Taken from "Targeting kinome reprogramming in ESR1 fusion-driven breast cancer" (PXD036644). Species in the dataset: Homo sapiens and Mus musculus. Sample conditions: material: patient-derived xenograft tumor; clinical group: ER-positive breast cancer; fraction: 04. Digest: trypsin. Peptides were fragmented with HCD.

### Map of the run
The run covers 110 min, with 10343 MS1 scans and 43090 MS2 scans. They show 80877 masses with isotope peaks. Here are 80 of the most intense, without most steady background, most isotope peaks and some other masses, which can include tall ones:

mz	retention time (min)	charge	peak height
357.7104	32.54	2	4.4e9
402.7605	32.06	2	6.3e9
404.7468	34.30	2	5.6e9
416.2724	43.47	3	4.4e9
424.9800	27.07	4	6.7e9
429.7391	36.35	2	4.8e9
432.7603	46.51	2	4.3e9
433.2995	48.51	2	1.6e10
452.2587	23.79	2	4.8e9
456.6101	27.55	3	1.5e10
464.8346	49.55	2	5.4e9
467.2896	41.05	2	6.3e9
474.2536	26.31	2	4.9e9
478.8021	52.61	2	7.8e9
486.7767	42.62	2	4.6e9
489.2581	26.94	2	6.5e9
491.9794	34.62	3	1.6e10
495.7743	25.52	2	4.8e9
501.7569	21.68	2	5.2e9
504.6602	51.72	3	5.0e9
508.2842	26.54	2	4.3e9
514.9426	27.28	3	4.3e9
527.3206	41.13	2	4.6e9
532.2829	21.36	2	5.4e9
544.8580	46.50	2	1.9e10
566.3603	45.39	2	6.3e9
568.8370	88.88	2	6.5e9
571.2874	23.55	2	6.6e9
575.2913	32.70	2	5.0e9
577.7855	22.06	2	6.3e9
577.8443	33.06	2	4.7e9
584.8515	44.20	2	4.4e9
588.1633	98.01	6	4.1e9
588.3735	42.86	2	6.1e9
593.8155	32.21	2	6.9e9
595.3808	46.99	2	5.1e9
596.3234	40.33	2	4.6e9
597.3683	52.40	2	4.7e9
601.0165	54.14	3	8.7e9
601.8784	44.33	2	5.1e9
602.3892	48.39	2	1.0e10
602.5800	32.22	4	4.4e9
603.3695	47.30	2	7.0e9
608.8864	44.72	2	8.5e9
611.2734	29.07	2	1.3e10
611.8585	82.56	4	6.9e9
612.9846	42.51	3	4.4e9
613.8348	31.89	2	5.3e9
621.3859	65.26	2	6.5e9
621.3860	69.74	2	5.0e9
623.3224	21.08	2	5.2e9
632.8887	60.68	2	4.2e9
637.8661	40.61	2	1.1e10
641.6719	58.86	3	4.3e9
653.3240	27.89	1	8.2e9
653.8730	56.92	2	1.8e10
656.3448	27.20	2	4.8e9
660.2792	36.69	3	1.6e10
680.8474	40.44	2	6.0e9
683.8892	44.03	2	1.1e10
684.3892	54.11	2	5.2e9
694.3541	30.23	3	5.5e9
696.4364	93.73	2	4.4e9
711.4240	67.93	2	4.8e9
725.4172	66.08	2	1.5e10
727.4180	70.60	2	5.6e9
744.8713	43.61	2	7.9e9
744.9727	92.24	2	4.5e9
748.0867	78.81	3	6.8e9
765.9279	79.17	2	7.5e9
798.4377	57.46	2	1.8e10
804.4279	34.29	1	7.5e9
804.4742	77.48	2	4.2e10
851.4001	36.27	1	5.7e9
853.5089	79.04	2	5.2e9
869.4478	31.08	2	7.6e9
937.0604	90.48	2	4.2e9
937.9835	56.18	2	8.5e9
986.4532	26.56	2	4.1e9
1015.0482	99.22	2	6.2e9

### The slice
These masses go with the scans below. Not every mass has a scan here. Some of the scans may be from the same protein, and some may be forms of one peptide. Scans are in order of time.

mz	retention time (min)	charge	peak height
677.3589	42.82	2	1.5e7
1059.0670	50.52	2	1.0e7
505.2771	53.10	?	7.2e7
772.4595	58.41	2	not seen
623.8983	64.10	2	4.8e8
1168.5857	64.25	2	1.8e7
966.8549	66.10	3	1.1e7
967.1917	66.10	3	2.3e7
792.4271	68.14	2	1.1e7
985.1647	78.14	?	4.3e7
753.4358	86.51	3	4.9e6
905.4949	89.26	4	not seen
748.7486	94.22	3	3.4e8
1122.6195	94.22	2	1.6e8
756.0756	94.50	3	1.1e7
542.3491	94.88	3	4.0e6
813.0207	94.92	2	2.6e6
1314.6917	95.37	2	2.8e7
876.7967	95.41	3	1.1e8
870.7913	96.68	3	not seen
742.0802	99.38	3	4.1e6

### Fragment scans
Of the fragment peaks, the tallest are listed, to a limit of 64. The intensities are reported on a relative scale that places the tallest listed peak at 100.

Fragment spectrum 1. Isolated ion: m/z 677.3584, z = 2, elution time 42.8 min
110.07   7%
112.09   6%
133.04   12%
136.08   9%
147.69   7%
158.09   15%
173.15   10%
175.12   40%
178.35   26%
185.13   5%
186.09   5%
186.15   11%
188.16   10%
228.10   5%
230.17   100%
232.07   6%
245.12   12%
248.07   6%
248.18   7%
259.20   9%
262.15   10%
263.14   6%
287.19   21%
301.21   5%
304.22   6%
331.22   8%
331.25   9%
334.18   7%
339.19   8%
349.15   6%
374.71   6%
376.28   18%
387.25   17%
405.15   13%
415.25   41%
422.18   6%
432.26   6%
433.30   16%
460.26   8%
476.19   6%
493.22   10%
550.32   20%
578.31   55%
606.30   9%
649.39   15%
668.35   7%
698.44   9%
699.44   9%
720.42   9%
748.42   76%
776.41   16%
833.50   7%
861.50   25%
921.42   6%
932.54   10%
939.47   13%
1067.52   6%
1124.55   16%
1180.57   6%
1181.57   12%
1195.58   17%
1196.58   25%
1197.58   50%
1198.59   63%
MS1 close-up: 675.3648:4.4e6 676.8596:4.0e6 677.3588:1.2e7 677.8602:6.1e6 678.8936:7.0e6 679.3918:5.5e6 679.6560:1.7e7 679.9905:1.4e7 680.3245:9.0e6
Fragment annotation: 112.09 [immonium R-17] | 133.04 [immonium C(cam)] | 136.08 [immonium Y] | 158.09 [y1-17] | 175.12 [y1] | 185.13 [internal AL] | 230.17 [tag ion] | 232.07 [internal AC[+57.0215]] | 245.12 [y2-17] | 248.07 [internal C[+57.0215]S] | 259.20 [a1] | 262.15 [y2] | 263.14 [internal YV] | 287.19 [b1] | 334.18 [internal YVA] | 387.25 [a2] | 405.15 [y3-17] | 415.25 [b2] | 422.18 [y3] | 476.19 [y4-17] | 493.22 [y4] | 550.32 [a3] | 578.31 [b3] | 606.30 [y5] | 668.35 [precursor-18^2] | 720.42 [a5] | 748.42 [b5] | 776.41 [y7] | 833.50 [a6] | 861.50 [b6] | 932.54 [b7] | 939.47 [y8] | 1067.52 [y9]
ID: [+229.1629]-GQYVALAC[+57.0215]SR
Confidence in the match: very strong

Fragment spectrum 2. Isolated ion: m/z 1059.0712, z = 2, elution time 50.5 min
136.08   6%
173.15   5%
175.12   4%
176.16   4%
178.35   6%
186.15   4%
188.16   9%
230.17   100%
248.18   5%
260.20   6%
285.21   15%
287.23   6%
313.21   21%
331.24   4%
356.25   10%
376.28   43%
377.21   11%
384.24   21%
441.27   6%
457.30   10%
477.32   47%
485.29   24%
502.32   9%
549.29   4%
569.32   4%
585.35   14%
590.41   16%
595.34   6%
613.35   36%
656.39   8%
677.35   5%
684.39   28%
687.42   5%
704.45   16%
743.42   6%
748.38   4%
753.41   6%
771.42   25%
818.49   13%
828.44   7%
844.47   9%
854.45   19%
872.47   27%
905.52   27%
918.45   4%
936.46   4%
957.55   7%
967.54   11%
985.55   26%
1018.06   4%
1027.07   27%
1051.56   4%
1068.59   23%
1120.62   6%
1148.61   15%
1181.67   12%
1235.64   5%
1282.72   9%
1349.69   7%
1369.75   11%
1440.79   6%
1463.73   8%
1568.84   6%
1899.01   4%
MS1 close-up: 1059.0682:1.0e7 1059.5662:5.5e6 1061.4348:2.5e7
Fragment annotation: 136.08 [immonium Y] | 230.17 [tag ion] | 376.28 [y1] | 377.21 [b1] | 384.24 [b2-64] | 477.32 [y2] | 485.29 [b3-64] | 549.29 [b3] | 590.41 [y3] | 613.35 [b4-64] | 677.35 [b4] | 684.39 [b5-64] | 687.42 [y4-17] | 704.45 [y4] | 748.38 [b5] | 771.42 [b6-64] | 818.49 [y5] | 872.47 [b7-64] | 905.52 [y6] | 918.45 [b7-18] | 936.46 [b7] | 985.55 [b8-64] | 1027.07 [precursor-64^2] | 1051.56 [y7-17] | 1068.59 [y7] | 1148.61 [b9-64] | 1181.67 [y8] | 1235.64 [b10-64] | 1282.72 [y9] | 1349.69 [b11-64] | 1369.75 [y10] | 1440.79 [y11] | 1463.73 [b12-64] | 1568.84 [y12]
ID: [+229.1629]-M[+15.9949]ATQASTLYSNNITK[+229.1629]
Confidence in the match: very strong

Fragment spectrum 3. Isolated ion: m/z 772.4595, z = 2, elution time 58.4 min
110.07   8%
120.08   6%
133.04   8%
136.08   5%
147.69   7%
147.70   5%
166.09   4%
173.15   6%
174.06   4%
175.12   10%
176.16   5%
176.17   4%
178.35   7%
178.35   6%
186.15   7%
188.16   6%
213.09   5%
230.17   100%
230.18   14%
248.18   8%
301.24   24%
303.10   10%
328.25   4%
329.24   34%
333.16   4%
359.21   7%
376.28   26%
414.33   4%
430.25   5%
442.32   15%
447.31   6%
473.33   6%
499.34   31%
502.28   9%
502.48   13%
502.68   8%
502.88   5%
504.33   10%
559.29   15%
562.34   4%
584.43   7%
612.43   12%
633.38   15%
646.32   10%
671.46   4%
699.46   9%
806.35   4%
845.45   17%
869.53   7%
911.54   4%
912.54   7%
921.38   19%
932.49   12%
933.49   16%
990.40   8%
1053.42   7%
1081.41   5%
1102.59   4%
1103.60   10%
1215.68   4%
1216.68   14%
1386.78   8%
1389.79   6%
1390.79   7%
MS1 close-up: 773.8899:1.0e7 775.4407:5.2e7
Fragment annotation: 230.17 [tag ion] | 301.24 [a1] | 329.24 [b1] | 376.28 [y1] | 414.33 [a2] | 442.32 [b2] | 499.34 [b3] | 504.33 [y2] | 584.43 [a4] | 612.43 [b4] | 633.38 [y3] | 671.46 [a5] | 699.46 [b5] | 845.45 [y5] | 911.54 [b7] | 932.49 [y6] | 1102.59 [y8] | 1215.68 [y9]
ID: [+229.1629]-VLGISPDEQK[+229.1629]
Confidence in the match: very strong

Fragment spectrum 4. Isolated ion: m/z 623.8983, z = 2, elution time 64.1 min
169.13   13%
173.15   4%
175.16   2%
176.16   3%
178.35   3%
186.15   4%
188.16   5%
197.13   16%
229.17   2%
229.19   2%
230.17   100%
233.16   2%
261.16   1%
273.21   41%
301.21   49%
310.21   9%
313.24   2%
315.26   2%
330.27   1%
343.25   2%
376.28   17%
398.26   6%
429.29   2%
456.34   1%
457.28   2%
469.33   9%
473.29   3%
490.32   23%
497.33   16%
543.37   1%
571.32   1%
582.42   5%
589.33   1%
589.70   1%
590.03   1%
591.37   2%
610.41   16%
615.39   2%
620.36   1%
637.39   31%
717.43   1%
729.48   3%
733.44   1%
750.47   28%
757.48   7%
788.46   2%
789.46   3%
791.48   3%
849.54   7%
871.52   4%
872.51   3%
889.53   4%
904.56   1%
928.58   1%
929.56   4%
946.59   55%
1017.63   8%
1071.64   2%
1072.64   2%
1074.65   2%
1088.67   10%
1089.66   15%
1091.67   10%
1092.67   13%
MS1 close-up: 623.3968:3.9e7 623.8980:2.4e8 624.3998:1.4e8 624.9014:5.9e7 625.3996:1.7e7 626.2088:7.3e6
Fragment annotation: 169.13 [internal PV-28] | 197.13 [internal PV] | 230.17 [tag ion] | 233.16 [internal LF-28] | 261.16 [internal LF] | 273.21 [a1] | 301.21 [b1] | 310.21 [internal PVL] | 376.28 [y1] | 398.26 [b2] | 457.28 [internal PVLF] | 469.33 [a3] | 473.29 [y2-17] | 490.32 [y2] | 497.33 [b3] | 571.32 [internal PVLFN] | 582.42 [a4] | 610.41 [b4] | 615.39 [precursor-17^2] | 620.36 [y3-17] | 637.39 [y3] | 729.48 [a5] | 733.44 [y4-17] | 750.47 [y4] | 757.48 [b5] | 849.54 [y5] | 871.52 [b6] | 929.56 [y6-17] | 946.59 [y6]
ID: [+229.1629]-APVLFNK[+229.1629]
Confidence in the match: very strong

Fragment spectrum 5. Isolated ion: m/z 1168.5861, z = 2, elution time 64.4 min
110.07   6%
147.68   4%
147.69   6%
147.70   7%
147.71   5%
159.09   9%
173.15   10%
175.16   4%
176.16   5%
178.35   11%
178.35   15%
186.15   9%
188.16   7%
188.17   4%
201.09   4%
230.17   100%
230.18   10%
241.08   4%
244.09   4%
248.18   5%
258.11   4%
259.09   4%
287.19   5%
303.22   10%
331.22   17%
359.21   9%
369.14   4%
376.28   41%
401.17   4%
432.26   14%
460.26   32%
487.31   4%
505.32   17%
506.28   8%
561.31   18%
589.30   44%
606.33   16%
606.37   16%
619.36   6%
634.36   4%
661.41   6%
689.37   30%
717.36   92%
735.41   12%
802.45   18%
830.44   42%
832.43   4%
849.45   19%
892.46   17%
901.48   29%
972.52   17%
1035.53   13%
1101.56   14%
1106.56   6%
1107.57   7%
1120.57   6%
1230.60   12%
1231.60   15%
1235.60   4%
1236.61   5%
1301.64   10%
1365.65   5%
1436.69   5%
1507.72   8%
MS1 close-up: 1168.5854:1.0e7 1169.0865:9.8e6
Fragment annotation: 159.09 [immonium W] | 201.09 [internal AE] | 230.17 [tag ion] | 241.08 [internal EE-18] | 244.09 [internal NE] | 258.11 [internal EQ] | 259.09 [internal EE] | 303.22 [a1] | 331.22 [b1] | 376.28 [y1] | 401.17 [internal AAEE] | 432.26 [a2] | 460.26 [b2] | 487.31 [y2-18] | 505.32 [y2] | 561.31 [a3] | 589.30 [b3] | 606.37 [y3] | 689.37 [a4] | 717.36 [b4] | 735.41 [y4] | 802.45 [a5] | 830.44 [b5] | 832.43 [y5-17] | 849.45 [y5] | 901.48 [b6] | 972.52 [b7] | 1035.53 [y6] | 1101.56 [b8] | 1106.56 [y7] | 1107.57 [y7 M+1] | 1230.60 [b9] | 1231.60 [b9 M+1] | 1235.60 [y8] | 1236.61 [y8 M+1] | 1301.64 [b10]
ID: [+229.1629]-TEEQIAAEEAWNETEK[+229.1629]
Confidence in the match: very strong

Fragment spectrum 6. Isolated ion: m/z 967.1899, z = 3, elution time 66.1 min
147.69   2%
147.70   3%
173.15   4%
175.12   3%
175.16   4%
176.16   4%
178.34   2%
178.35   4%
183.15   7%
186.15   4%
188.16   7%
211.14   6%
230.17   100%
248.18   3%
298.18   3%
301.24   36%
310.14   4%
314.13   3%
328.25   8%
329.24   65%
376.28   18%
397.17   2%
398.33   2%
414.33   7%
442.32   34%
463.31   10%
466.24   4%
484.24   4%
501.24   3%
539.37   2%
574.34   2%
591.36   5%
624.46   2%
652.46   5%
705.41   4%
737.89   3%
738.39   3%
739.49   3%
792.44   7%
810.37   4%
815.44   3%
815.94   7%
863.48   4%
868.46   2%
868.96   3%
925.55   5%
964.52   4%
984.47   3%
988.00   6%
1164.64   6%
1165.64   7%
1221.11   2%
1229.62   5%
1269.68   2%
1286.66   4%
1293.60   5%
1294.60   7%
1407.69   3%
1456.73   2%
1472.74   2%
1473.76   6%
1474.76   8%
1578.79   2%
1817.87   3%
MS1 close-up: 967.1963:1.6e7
Fragment annotation: 183.15 [internal LP-28] | 211.14 [internal LP] | 230.17 [tag ion] | 298.18 [internal PLS] | 301.24 [a1] | 310.14 [internal PPD] | 329.24 [b1] | 376.28 [y1] | 397.17 [internal PPDS] | 414.33 [a2] | 442.32 [b2] | 463.31 [y2] | 466.24 [internal DRPP] | 484.24 [internal PLSAD] | 539.37 [b3] | 574.34 [y3-17] | 591.36 [y3] | 624.46 [a4] | 652.46 [b4] | 705.41 [y4] | 739.49 [b5] | 792.44 [y5] | 815.44 [y13^2] | 815.94 [y13^2 M+1] | 863.48 [y6] | 925.55 [b7] | 964.52 [y7] | 1164.64 [y9] | 1165.64 [y9 M+1] | 1269.68 [b11] | 1456.73 [y12-17]
ID: [+229.1629]-VLPLSADTAGDRPPDSLTASNQSK[+229.1629] via the M+1 peak
Confidence in the match: strong

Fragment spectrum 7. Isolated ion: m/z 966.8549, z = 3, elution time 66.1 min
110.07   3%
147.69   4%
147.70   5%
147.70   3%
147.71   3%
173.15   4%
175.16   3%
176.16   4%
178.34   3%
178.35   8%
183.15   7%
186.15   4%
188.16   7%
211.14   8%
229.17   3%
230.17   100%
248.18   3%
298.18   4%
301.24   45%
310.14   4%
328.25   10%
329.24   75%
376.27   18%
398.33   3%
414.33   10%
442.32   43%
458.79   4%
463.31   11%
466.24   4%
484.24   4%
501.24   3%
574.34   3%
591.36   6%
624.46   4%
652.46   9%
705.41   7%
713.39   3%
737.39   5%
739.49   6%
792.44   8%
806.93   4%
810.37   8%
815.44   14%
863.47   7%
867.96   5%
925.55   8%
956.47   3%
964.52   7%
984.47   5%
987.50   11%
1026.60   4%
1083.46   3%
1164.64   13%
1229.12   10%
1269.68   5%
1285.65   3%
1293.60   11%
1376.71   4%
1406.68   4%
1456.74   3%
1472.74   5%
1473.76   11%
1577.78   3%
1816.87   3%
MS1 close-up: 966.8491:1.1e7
Fragment annotation: 183.15 [internal LP-28] | 211.14 [internal LP] | 230.17 [tag ion] | 298.18 [internal PLS] | 301.24 [a1] | 310.14 [internal PPD] | 329.24 [b1] | 376.27 [y1] | 414.33 [a2] | 442.32 [b2] | 463.31 [y2] | 466.24 [internal DRPP] | 484.24 [internal PLSAD] | 574.34 [y3-17] | 591.36 [y3] | 624.46 [a4] | 652.46 [b4] | 705.41 [y4] | 713.39 [b12^2] | 737.39 [y12^2] | 739.49 [b5] | 792.44 [y5] | 806.93 [y13-17^2] | 815.44 [y13^2] | 863.47 [y6] | 867.96 [b15^2] | 925.55 [b7] | 964.52 [y7] | 987.50 [y17^2] | 1026.60 [b8] | 1164.64 [y9] | 1229.12 [y22^2] | 1269.68 [b11] | 1285.65 [y23^2] | 1376.71 [y11] | 1456.74 [y12-17] | 1473.76 [y12]
ID: [+229.1629]-VLPLSADTAGDRPPDSLTASNQSK[+229.1629]
Confidence in the match: very strong

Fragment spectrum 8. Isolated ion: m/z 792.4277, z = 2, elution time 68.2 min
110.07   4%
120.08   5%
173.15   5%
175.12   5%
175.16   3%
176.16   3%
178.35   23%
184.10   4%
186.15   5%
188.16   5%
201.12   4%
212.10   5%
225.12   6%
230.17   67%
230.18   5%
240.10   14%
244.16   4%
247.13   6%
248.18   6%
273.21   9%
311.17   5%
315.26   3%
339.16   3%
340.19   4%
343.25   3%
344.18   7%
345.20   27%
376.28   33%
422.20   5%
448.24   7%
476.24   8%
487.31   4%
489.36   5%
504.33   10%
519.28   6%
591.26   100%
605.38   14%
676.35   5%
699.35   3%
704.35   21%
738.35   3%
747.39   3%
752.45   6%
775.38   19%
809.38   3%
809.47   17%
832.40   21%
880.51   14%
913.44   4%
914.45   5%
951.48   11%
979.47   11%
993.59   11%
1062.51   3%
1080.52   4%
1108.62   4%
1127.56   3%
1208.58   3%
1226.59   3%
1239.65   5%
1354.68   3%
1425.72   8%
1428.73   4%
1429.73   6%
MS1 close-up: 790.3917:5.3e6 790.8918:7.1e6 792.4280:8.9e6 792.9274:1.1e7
Fragment annotation: 120.08 [immonium F] | 230.17 [tag ion] | 345.20 [b1] | 376.28 [y1] | 448.24 [a2] | 476.24 [b2] | 487.31 [y2-17] | 504.33 [y2] | 591.26 [b3] | 605.38 [y3] | 676.35 [a4] | 704.35 [b4] | 747.39 [a5] | 752.45 [y4] | 775.38 [b5] | 809.47 [y5] | 832.40 [b6] | 880.51 [y6] | 951.48 [a7] | 979.47 [b7] | 993.59 [y7] | 1062.51 [b8-18] | 1080.52 [b8] | 1108.62 [y8] | 1208.58 [b9] | 1239.65 [y9]
ID: [+229.1629]-DMDIAGFTQK[+229.1629]
Confidence in the match: very strong

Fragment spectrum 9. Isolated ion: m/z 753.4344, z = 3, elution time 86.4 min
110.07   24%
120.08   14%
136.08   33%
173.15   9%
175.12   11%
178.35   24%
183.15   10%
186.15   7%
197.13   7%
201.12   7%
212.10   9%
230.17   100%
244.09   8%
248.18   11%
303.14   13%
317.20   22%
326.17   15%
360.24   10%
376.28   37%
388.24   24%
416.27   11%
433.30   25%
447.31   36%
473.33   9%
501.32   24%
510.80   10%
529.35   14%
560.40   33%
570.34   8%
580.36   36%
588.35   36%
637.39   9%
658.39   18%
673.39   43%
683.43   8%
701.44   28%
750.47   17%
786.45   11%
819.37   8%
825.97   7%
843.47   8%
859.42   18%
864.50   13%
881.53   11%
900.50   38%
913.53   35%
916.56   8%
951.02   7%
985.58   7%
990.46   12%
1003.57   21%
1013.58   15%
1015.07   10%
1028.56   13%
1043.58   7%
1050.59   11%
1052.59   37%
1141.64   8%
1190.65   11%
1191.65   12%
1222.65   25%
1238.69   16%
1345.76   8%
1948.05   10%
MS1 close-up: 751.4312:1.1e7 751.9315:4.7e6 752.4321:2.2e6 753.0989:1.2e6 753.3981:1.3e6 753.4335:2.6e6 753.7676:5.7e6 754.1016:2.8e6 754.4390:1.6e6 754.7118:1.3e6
Fragment annotation: 120.08 [immonium F] | 136.08 [immonium Y] | 201.12 [internal IS] | 230.17 [tag ion] | 317.20 [b1] | 326.17 [internal PID] | 360.24 [a2] | 376.28 [y1] | 388.24 [b2] | 416.27 [y2-17] | 433.30 [y2] | 473.33 [a3] | 501.32 [b3] | 510.80 [b7^2] | 570.34 [b4-18] | 580.36 [y3] | 588.35 [b4] | 673.39 [b10^2] | 683.43 [b5-18] | 701.44 [b5] | 750.47 [y5] | 864.50 [b6] | 913.53 [y6] | 1003.57 [b7-17] | 1028.56 [y7] | 1141.64 [y8] | 1238.69 [y9] | 1345.76 [b10]
ID: [+229.1629]-SAISIYRPIDYGIFGK[+229.1629]
Confidence in the match: very strong

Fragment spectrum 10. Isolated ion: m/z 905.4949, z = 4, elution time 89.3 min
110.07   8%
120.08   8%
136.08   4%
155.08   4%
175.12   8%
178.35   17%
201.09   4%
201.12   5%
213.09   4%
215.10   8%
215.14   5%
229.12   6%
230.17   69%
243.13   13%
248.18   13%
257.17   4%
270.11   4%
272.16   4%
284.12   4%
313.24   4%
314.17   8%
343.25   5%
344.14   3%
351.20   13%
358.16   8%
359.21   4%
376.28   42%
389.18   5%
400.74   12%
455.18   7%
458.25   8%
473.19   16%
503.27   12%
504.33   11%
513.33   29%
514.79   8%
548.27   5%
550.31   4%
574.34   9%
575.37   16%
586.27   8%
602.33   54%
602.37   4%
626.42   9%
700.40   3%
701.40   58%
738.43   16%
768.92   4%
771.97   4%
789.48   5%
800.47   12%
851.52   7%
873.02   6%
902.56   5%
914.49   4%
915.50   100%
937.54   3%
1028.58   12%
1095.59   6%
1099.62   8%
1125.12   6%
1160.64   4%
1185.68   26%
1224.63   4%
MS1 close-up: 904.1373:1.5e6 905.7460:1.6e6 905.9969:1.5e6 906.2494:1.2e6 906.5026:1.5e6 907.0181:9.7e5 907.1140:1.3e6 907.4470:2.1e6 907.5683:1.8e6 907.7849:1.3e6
Fragment annotation: 110.07 [immonium H] | 120.08 [immonium F] | 136.08 [immonium Y] | 155.08 [internal PG] | 201.09 [internal AE] | 201.12 [internal DL-28] | 215.10 [internal VD] | 215.14 [internal EL-28] | 229.12 [internal DL] | 230.17 [tag ion] | 243.13 [internal EL] | 257.17 [y2^2] | 284.12 [internal PGE] | 314.17 [internal VVD] | 359.21 [b1] | 376.28 [y1] | 503.27 [b3] | 513.33 [y2] | 574.34 [a4] | 602.33 [b4] | 626.42 [y3] | 701.40 [b5] | 771.97 [y9^2] | 789.48 [y4] | 800.47 [b6] | 873.02 [y11^2] | 902.56 [y5] | 915.50 [b7] | 937.54 [y12^2] | 1028.58 [b8] | 1099.62 [b9] | 1125.12 [y16^2] | 1160.64 [y17^2] | 1185.68 [y8]
ID: [+229.1629]-EGSVVVDLAAEAGGNFETTK[+229.1629]PGELYIHK[+229.1629]
Confidence in the match: very strong

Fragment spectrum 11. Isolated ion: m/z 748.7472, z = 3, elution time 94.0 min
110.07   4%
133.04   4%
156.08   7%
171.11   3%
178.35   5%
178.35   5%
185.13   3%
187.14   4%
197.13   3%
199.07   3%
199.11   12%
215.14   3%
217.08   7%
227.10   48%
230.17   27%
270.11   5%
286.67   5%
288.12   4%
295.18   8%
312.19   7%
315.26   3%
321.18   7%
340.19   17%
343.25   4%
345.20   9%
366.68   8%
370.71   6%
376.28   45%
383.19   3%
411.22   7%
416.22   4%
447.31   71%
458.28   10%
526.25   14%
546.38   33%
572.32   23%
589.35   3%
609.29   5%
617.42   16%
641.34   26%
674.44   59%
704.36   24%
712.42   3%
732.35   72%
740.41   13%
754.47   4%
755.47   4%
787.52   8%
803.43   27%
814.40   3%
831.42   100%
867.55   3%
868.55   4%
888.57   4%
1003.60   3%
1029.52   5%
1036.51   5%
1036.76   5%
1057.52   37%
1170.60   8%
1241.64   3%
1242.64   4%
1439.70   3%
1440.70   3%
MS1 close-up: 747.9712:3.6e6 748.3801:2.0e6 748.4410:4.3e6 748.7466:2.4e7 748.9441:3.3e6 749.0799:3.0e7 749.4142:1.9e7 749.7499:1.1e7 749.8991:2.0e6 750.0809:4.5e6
Fragment annotation: 133.04 [immonium C(cam)] | 171.11 [internal LG] | 185.13 [internal IA] | 187.14 [internal TL-28] | 197.13 [internal VP] | 199.07 [internal DT-18] | 199.11 [internal PE-28] | 215.14 [internal TL] | 217.08 [internal DT] | 227.10 [internal PE] | 230.17 [tag ion] | 270.11 [internal ADT-18] | 288.12 [internal ADT] | 340.19 [internal PEI] | 345.20 [b1] | 376.28 [y1] | 411.22 [internal PEIA] | 447.31 [y2] | 458.28 [b2] | 526.25 [internal PEIAD] | 546.38 [y3] | 572.32 [b3] | 617.42 [y4] | 674.44 [y5] | 704.36 [a4] | 732.35 [b4] | 787.52 [y6] | 803.43 [a5] | 814.40 [b5-17] | 831.42 [b5] | 888.57 [y7] | 1003.60 [y8] | 1029.52 [a7] | 1057.52 [b7] | 1170.60 [b8] | 1241.64 [b9] | 1242.64 [b9 M+1] | 1439.70 [b11-18] | 1440.70 [b11-18 M+1]
ID: [+229.1629]-DLNC[+57.0215]VPEIADTLGAVAK[+229.1629]
Confidence in the match: very strong

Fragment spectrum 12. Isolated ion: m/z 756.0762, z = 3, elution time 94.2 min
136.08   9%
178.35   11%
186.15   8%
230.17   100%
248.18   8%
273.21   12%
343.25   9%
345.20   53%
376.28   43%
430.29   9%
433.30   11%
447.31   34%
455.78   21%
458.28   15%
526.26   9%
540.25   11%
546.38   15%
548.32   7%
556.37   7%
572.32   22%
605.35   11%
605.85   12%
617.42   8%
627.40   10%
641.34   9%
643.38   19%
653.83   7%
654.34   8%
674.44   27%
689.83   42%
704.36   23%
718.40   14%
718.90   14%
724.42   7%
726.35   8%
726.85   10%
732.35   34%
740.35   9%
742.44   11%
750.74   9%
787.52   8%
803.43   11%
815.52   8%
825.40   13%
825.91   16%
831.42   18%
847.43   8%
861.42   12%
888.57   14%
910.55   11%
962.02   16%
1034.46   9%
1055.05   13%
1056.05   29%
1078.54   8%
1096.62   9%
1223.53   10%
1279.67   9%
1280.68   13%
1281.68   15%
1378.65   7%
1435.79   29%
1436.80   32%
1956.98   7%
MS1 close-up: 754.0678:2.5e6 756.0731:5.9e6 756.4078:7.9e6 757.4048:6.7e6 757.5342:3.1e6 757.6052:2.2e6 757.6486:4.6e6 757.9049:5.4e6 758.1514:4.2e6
Fragment annotation: -
ID: no reliable match

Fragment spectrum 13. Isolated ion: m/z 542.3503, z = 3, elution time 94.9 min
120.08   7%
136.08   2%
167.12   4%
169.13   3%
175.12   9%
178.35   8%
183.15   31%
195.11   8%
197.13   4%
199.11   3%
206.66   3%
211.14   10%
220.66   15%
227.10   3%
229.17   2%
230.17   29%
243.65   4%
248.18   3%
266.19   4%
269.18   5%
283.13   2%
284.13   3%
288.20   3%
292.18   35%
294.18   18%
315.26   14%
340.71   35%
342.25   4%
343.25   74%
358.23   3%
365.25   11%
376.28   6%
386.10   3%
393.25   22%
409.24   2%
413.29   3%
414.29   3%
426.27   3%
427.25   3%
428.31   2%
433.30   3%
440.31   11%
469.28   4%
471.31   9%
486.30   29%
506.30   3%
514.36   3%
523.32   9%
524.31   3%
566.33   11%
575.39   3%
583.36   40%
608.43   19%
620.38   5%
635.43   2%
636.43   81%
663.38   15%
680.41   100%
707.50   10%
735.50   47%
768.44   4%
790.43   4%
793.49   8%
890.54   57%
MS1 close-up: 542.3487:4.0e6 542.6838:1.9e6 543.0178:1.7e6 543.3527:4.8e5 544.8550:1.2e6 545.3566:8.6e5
Fragment annotation: 167.12 [internal PP-28] | 169.13 [internal PV-28] | 175.12 [y1] | 183.15 [internal PL-28] | 195.11 [internal PP] | 197.13 [internal PV] | 199.11 [internal PT] | 211.14 [internal PL] | 230.17 [tag ion] | 243.65 [y4^2] | 288.20 [y2] | 292.18 [y5^2] | 294.18 [internal PPV] | 315.26 [a1] | 340.71 [y6^2] | 343.25 [b1] | 393.25 [internal PPVV] | 409.24 [internal PPTL] | 440.31 [b2] | 469.28 [y4-17] | 486.30 [y4] | 506.30 [internal PPPTL] | 566.33 [y5-17] | 583.36 [y5] | 608.43 [a4] | 636.43 [b4] | 663.38 [y6-17] | 680.41 [y6] | 707.50 [a5] | 735.50 [b5] | 793.49 [y7] | 890.54 [y8]
ID: [+229.1629]-LPPVVPLPPPTLR
Confidence in the match: very strong

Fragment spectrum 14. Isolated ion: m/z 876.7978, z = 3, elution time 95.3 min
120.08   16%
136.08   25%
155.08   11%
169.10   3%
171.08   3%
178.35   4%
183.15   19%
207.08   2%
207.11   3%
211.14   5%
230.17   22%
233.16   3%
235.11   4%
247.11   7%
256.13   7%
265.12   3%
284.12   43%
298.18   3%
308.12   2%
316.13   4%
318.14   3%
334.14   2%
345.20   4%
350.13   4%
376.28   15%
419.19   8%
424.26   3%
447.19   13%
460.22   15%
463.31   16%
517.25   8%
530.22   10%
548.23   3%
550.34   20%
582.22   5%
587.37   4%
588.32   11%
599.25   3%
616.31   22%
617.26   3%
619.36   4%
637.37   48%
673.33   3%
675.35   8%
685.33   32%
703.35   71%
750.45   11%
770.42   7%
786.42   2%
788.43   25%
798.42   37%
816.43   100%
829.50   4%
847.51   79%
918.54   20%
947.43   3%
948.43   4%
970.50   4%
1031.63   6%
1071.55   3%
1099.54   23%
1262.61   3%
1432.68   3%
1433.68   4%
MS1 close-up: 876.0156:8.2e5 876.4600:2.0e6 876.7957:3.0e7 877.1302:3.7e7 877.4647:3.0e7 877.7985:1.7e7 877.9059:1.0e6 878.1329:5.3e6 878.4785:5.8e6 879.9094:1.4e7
Fragment annotation: 120.08 [immonium F] | 136.08 [immonium Y] | 155.08 [internal PG] | 169.10 [internal AP] | 183.15 [internal IP-28] | 207.11 [internal SF-28] | 211.14 [internal IP] | 230.17 [tag ion] | 235.11 [internal SF] | 247.11 [internal YT-18] | 265.12 [internal YT] | 284.12 [internal PGE] | 298.18 [internal SIP] | 345.20 [b1] | 350.13 [internal GEY] | 376.28 [y1] | 424.26 [y6^2] | 447.19 [internal PGEY] | 460.22 [b2] | 463.31 [y2] | 517.25 [b3] | 548.23 [internal PGEYT] | 550.34 [y3] | 588.32 [a4] | 616.31 [b4] | 619.36 [y4-18] | 637.37 [y4] | 675.35 [a5] | 685.33 [b5-18] | 703.35 [b5] | 750.45 [y5] | 788.43 [a6] | 798.42 [b6-18] | 816.43 [b6] | 829.50 [y6-18] | 847.51 [y6] | 918.54 [y7] | 970.50 [b8] | 1031.63 [y8] | 1071.55 [a9] | 1099.54 [b9] | 1262.61 [b10] | 1432.68 [b12-18] | 1433.68 [b12-18 M+1]
ID: [+229.1629]-DDGVSIPGEYTSFLAPISSSK[+229.1629]
Confidence in the match: very strong

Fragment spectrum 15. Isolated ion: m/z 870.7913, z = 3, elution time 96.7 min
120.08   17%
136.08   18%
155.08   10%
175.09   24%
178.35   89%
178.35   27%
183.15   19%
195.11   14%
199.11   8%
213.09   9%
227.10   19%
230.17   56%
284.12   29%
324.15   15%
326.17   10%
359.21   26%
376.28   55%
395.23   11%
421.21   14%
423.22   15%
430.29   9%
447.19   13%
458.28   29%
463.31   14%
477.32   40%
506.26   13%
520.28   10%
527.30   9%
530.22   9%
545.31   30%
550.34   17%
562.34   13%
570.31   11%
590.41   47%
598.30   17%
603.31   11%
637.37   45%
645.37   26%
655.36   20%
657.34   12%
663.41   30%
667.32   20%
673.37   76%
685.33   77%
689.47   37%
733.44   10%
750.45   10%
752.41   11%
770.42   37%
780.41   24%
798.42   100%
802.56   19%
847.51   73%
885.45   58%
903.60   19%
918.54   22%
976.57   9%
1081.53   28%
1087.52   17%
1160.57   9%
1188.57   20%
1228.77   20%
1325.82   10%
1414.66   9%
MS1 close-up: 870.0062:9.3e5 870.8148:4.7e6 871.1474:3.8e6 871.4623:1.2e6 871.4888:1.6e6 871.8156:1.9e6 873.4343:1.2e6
Fragment annotation: 120.08 [immonium F] | 136.08 [immonium Y] | 230.17 [tag ion] | 284.12 [internal PGE] | 376.28 [y1] | 447.19 [internal PGEY] | 463.31 [y2] | 550.34 [y3] | 570.31 [a4] | 598.30 [b4] | 637.37 [y4] | 657.34 [a5] | 667.32 [b5-18] | 685.33 [b5] | 750.45 [y5] | 770.42 [a6] | 780.41 [b6-18] | 798.42 [b6] | 847.51 [y6] | 918.54 [y7] | 1081.53 [b9] | 1414.66 [b12-18]
ID: [+229.1629]-D[-18.0106]DGVSIPGEYTSFLAPISSSK[+229.1629]
Confidence in the match: weak
Lower-ranked matches: [+229.1629]-DD[-18.0106]GVSIPGEYTSFLAPISSSK[+229.1629] (weak)

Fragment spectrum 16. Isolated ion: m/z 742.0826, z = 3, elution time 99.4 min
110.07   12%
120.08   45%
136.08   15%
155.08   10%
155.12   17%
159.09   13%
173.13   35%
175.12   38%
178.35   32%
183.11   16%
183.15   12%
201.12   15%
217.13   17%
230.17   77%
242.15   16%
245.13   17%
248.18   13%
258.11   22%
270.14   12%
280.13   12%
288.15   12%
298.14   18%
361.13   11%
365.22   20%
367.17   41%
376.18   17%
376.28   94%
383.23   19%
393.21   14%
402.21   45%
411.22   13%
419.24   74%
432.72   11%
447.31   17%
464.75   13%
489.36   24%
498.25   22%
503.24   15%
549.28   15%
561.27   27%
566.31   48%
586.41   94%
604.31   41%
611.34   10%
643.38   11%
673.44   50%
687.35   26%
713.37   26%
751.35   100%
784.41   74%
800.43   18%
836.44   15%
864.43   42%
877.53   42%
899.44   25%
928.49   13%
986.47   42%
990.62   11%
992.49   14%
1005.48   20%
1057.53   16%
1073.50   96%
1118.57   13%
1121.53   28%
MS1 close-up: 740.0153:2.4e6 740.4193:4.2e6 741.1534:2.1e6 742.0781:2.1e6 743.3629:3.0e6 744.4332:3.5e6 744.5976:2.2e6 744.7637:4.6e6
Fragment annotation: 120.08 [immonium F] | 230.17 [tag ion] | 376.28 [y1] | 489.36 [y2] | 586.41 [y3] | 604.31 [b4] | 673.44 [y4] | 687.35 [b5-64] | 751.35 [b5] | 800.43 [b6-64] | 836.44 [a6] | 864.43 [b6] | 877.53 [y6] | 928.49 [b7-64] | 990.62 [y7] | 992.49 [b7] | 1057.53 [b8-64] | 1121.53 [b8]
ID: [+229.1629]-TGSEM[+15.9949]LQELLGFSPLK[+229.1629]
Confidence in the match: very strong

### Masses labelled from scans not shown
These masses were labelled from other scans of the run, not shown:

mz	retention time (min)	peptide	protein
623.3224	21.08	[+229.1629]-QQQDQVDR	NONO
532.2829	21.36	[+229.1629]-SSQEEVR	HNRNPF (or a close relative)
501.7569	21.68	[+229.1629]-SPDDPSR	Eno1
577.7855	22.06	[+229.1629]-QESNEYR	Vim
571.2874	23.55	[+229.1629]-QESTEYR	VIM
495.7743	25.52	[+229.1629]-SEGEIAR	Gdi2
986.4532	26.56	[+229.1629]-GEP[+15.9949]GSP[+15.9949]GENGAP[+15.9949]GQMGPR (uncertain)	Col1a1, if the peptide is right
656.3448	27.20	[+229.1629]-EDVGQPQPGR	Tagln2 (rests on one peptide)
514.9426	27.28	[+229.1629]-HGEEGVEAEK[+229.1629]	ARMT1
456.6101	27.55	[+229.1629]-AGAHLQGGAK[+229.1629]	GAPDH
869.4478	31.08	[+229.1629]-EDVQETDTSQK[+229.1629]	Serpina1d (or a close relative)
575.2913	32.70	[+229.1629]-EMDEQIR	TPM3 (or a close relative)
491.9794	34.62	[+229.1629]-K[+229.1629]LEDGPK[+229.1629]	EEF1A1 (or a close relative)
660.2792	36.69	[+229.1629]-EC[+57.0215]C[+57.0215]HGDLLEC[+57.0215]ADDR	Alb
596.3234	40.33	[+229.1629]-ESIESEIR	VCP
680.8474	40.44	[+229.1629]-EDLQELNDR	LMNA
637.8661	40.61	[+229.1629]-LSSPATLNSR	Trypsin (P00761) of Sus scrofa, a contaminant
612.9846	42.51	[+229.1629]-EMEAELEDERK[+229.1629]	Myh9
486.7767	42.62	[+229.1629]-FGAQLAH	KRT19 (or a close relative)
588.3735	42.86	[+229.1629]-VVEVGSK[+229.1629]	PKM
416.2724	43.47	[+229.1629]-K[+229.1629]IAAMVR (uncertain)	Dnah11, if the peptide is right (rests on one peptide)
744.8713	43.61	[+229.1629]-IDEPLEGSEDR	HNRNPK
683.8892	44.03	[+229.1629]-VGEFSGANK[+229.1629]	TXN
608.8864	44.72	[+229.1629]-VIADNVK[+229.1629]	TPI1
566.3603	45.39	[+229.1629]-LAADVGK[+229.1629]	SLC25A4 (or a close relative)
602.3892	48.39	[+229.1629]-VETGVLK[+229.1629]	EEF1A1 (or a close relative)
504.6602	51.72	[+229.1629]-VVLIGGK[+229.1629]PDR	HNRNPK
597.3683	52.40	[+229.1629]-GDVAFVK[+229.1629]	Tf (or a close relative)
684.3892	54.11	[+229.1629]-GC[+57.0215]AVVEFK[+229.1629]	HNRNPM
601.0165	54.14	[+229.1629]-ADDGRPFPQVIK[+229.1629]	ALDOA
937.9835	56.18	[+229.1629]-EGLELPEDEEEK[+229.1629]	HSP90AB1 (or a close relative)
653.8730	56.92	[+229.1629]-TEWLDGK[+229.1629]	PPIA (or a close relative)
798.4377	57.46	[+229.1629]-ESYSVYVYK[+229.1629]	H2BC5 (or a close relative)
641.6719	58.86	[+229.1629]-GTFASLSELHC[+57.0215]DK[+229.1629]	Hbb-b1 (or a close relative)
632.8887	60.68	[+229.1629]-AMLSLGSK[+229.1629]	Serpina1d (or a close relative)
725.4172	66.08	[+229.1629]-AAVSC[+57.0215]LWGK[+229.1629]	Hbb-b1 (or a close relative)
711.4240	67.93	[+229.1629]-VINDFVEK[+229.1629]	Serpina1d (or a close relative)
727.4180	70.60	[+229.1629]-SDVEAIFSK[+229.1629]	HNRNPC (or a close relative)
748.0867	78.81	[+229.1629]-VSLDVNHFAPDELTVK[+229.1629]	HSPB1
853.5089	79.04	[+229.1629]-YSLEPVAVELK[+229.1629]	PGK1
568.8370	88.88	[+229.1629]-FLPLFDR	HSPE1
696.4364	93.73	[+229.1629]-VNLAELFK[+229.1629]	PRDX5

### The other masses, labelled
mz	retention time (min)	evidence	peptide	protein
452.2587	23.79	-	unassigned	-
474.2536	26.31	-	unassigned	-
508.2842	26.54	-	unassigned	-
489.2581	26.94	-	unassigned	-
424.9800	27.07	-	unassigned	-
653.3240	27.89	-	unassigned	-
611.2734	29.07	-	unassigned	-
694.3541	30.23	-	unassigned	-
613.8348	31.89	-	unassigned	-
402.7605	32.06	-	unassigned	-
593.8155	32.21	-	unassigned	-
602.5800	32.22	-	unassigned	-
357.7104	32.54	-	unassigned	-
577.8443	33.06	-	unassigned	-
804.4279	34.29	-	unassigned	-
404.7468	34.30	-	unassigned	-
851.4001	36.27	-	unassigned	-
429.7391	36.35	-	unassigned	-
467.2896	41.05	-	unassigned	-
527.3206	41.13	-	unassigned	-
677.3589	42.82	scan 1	[+229.1629]-GQYVALAC[+57.0215]SR	NOP9
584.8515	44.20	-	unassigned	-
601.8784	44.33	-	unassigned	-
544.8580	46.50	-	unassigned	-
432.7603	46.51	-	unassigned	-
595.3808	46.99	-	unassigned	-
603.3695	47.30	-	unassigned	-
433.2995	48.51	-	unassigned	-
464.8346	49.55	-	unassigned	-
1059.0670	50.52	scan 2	[+229.1629]-M[+15.9949]ATQASTLYSNNITK[+229.1629]	NNT
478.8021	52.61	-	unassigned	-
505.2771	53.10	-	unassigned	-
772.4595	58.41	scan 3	[+229.1629]-VLGISPDEQK[+229.1629]	MYO18A
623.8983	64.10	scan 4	[+229.1629]-APVLFNK[+229.1629]	NNT
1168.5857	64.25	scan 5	[+229.1629]-TEEQIAAEEAWNETEK[+229.1629]	MYO18A
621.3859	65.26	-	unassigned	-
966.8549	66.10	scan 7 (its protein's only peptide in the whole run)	[+229.1629]-VLPLSADTAGDRPPDSLTASNQSK[+229.1629]	ATG4A (rests on one peptide)
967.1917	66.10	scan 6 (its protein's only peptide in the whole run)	[+229.1629]-VLPLSADTAGDRPPDSLTASNQSK[+229.1629] via the M+1 peak	ATG4A (rests on one peptide)
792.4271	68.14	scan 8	[+229.1629]-DMDIAGFTQK[+229.1629]	MYO18A
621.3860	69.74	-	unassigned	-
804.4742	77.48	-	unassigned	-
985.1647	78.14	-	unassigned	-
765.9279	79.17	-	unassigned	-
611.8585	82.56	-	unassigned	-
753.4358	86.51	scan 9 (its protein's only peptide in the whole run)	[+229.1629]-SAISIYRPIDYGIFGK[+229.1629]	EXPH5 (rests on one peptide)
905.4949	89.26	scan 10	[+229.1629]-EGSVVVDLAAEAGGNFETTK[+229.1629]PGELYIHK[+229.1629]	NNT
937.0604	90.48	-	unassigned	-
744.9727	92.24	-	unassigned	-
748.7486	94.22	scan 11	[+229.1629]-DLNC[+57.0215]VPEIADTLGAVAK[+229.1629]	PRMT5
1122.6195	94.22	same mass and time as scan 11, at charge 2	[+229.1629]-DLNC[+57.0215]VPEIADTLGAVAK[+229.1629]	PRMT5
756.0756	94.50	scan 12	unassigned	-
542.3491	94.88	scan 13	[+229.1629]-LPPVVPLPPPTLR	MYO18A
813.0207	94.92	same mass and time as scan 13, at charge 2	[+229.1629]-LPPVVPLPPPTLR	MYO18A
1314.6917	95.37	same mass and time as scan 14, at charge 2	[+229.1629]-DDGVSIPGEYTSFLAPISSSK[+229.1629]	PRMT5
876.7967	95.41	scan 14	[+229.1629]-DDGVSIPGEYTSFLAPISSSK[+229.1629]	PRMT5
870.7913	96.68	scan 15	[+229.1629]-D[-18.0106]DGVSIPGEYTSFLAPISSSK[+229.1629] (site uncertain)	PRMT5
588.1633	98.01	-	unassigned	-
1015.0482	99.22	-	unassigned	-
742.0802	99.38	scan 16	[+229.1629]-TGSEM[+15.9949]LQELLGFSPLK[+229.1629]	NOP9

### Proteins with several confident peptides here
- Scans 1 and 16: 2 peptides of Nucleolar protein 9 (NOP9, Q86U38, Homo sapiens). These scans cover residues 105-120 and 550-559 of its 636 residues.
- Scans 2, 4 and 10: 3 peptides of NAD(P) transhydrogenase, mitochondrial (NNT, Q13423, Homo sapiens). These scans cover residues 325-331, 339-366 and 380-394 of its 1086 residues.
- Scans 3, 5, 8 and 13: 4 peptides of Unconventional myosin-XVIIIa (MYO18A, Q92614, Homo sapiens). These scans cover residues 207-219, 336-351, 651-660 and 1506-1515 of its 2054 residues.
- Scans 11, 14 and 15: 2 peptides of Protein arginine N-methyltransferase 5 (PRMT5, O14744, Homo sapiens). These scans cover residues 19-35 and 459-479 of its 637 residues.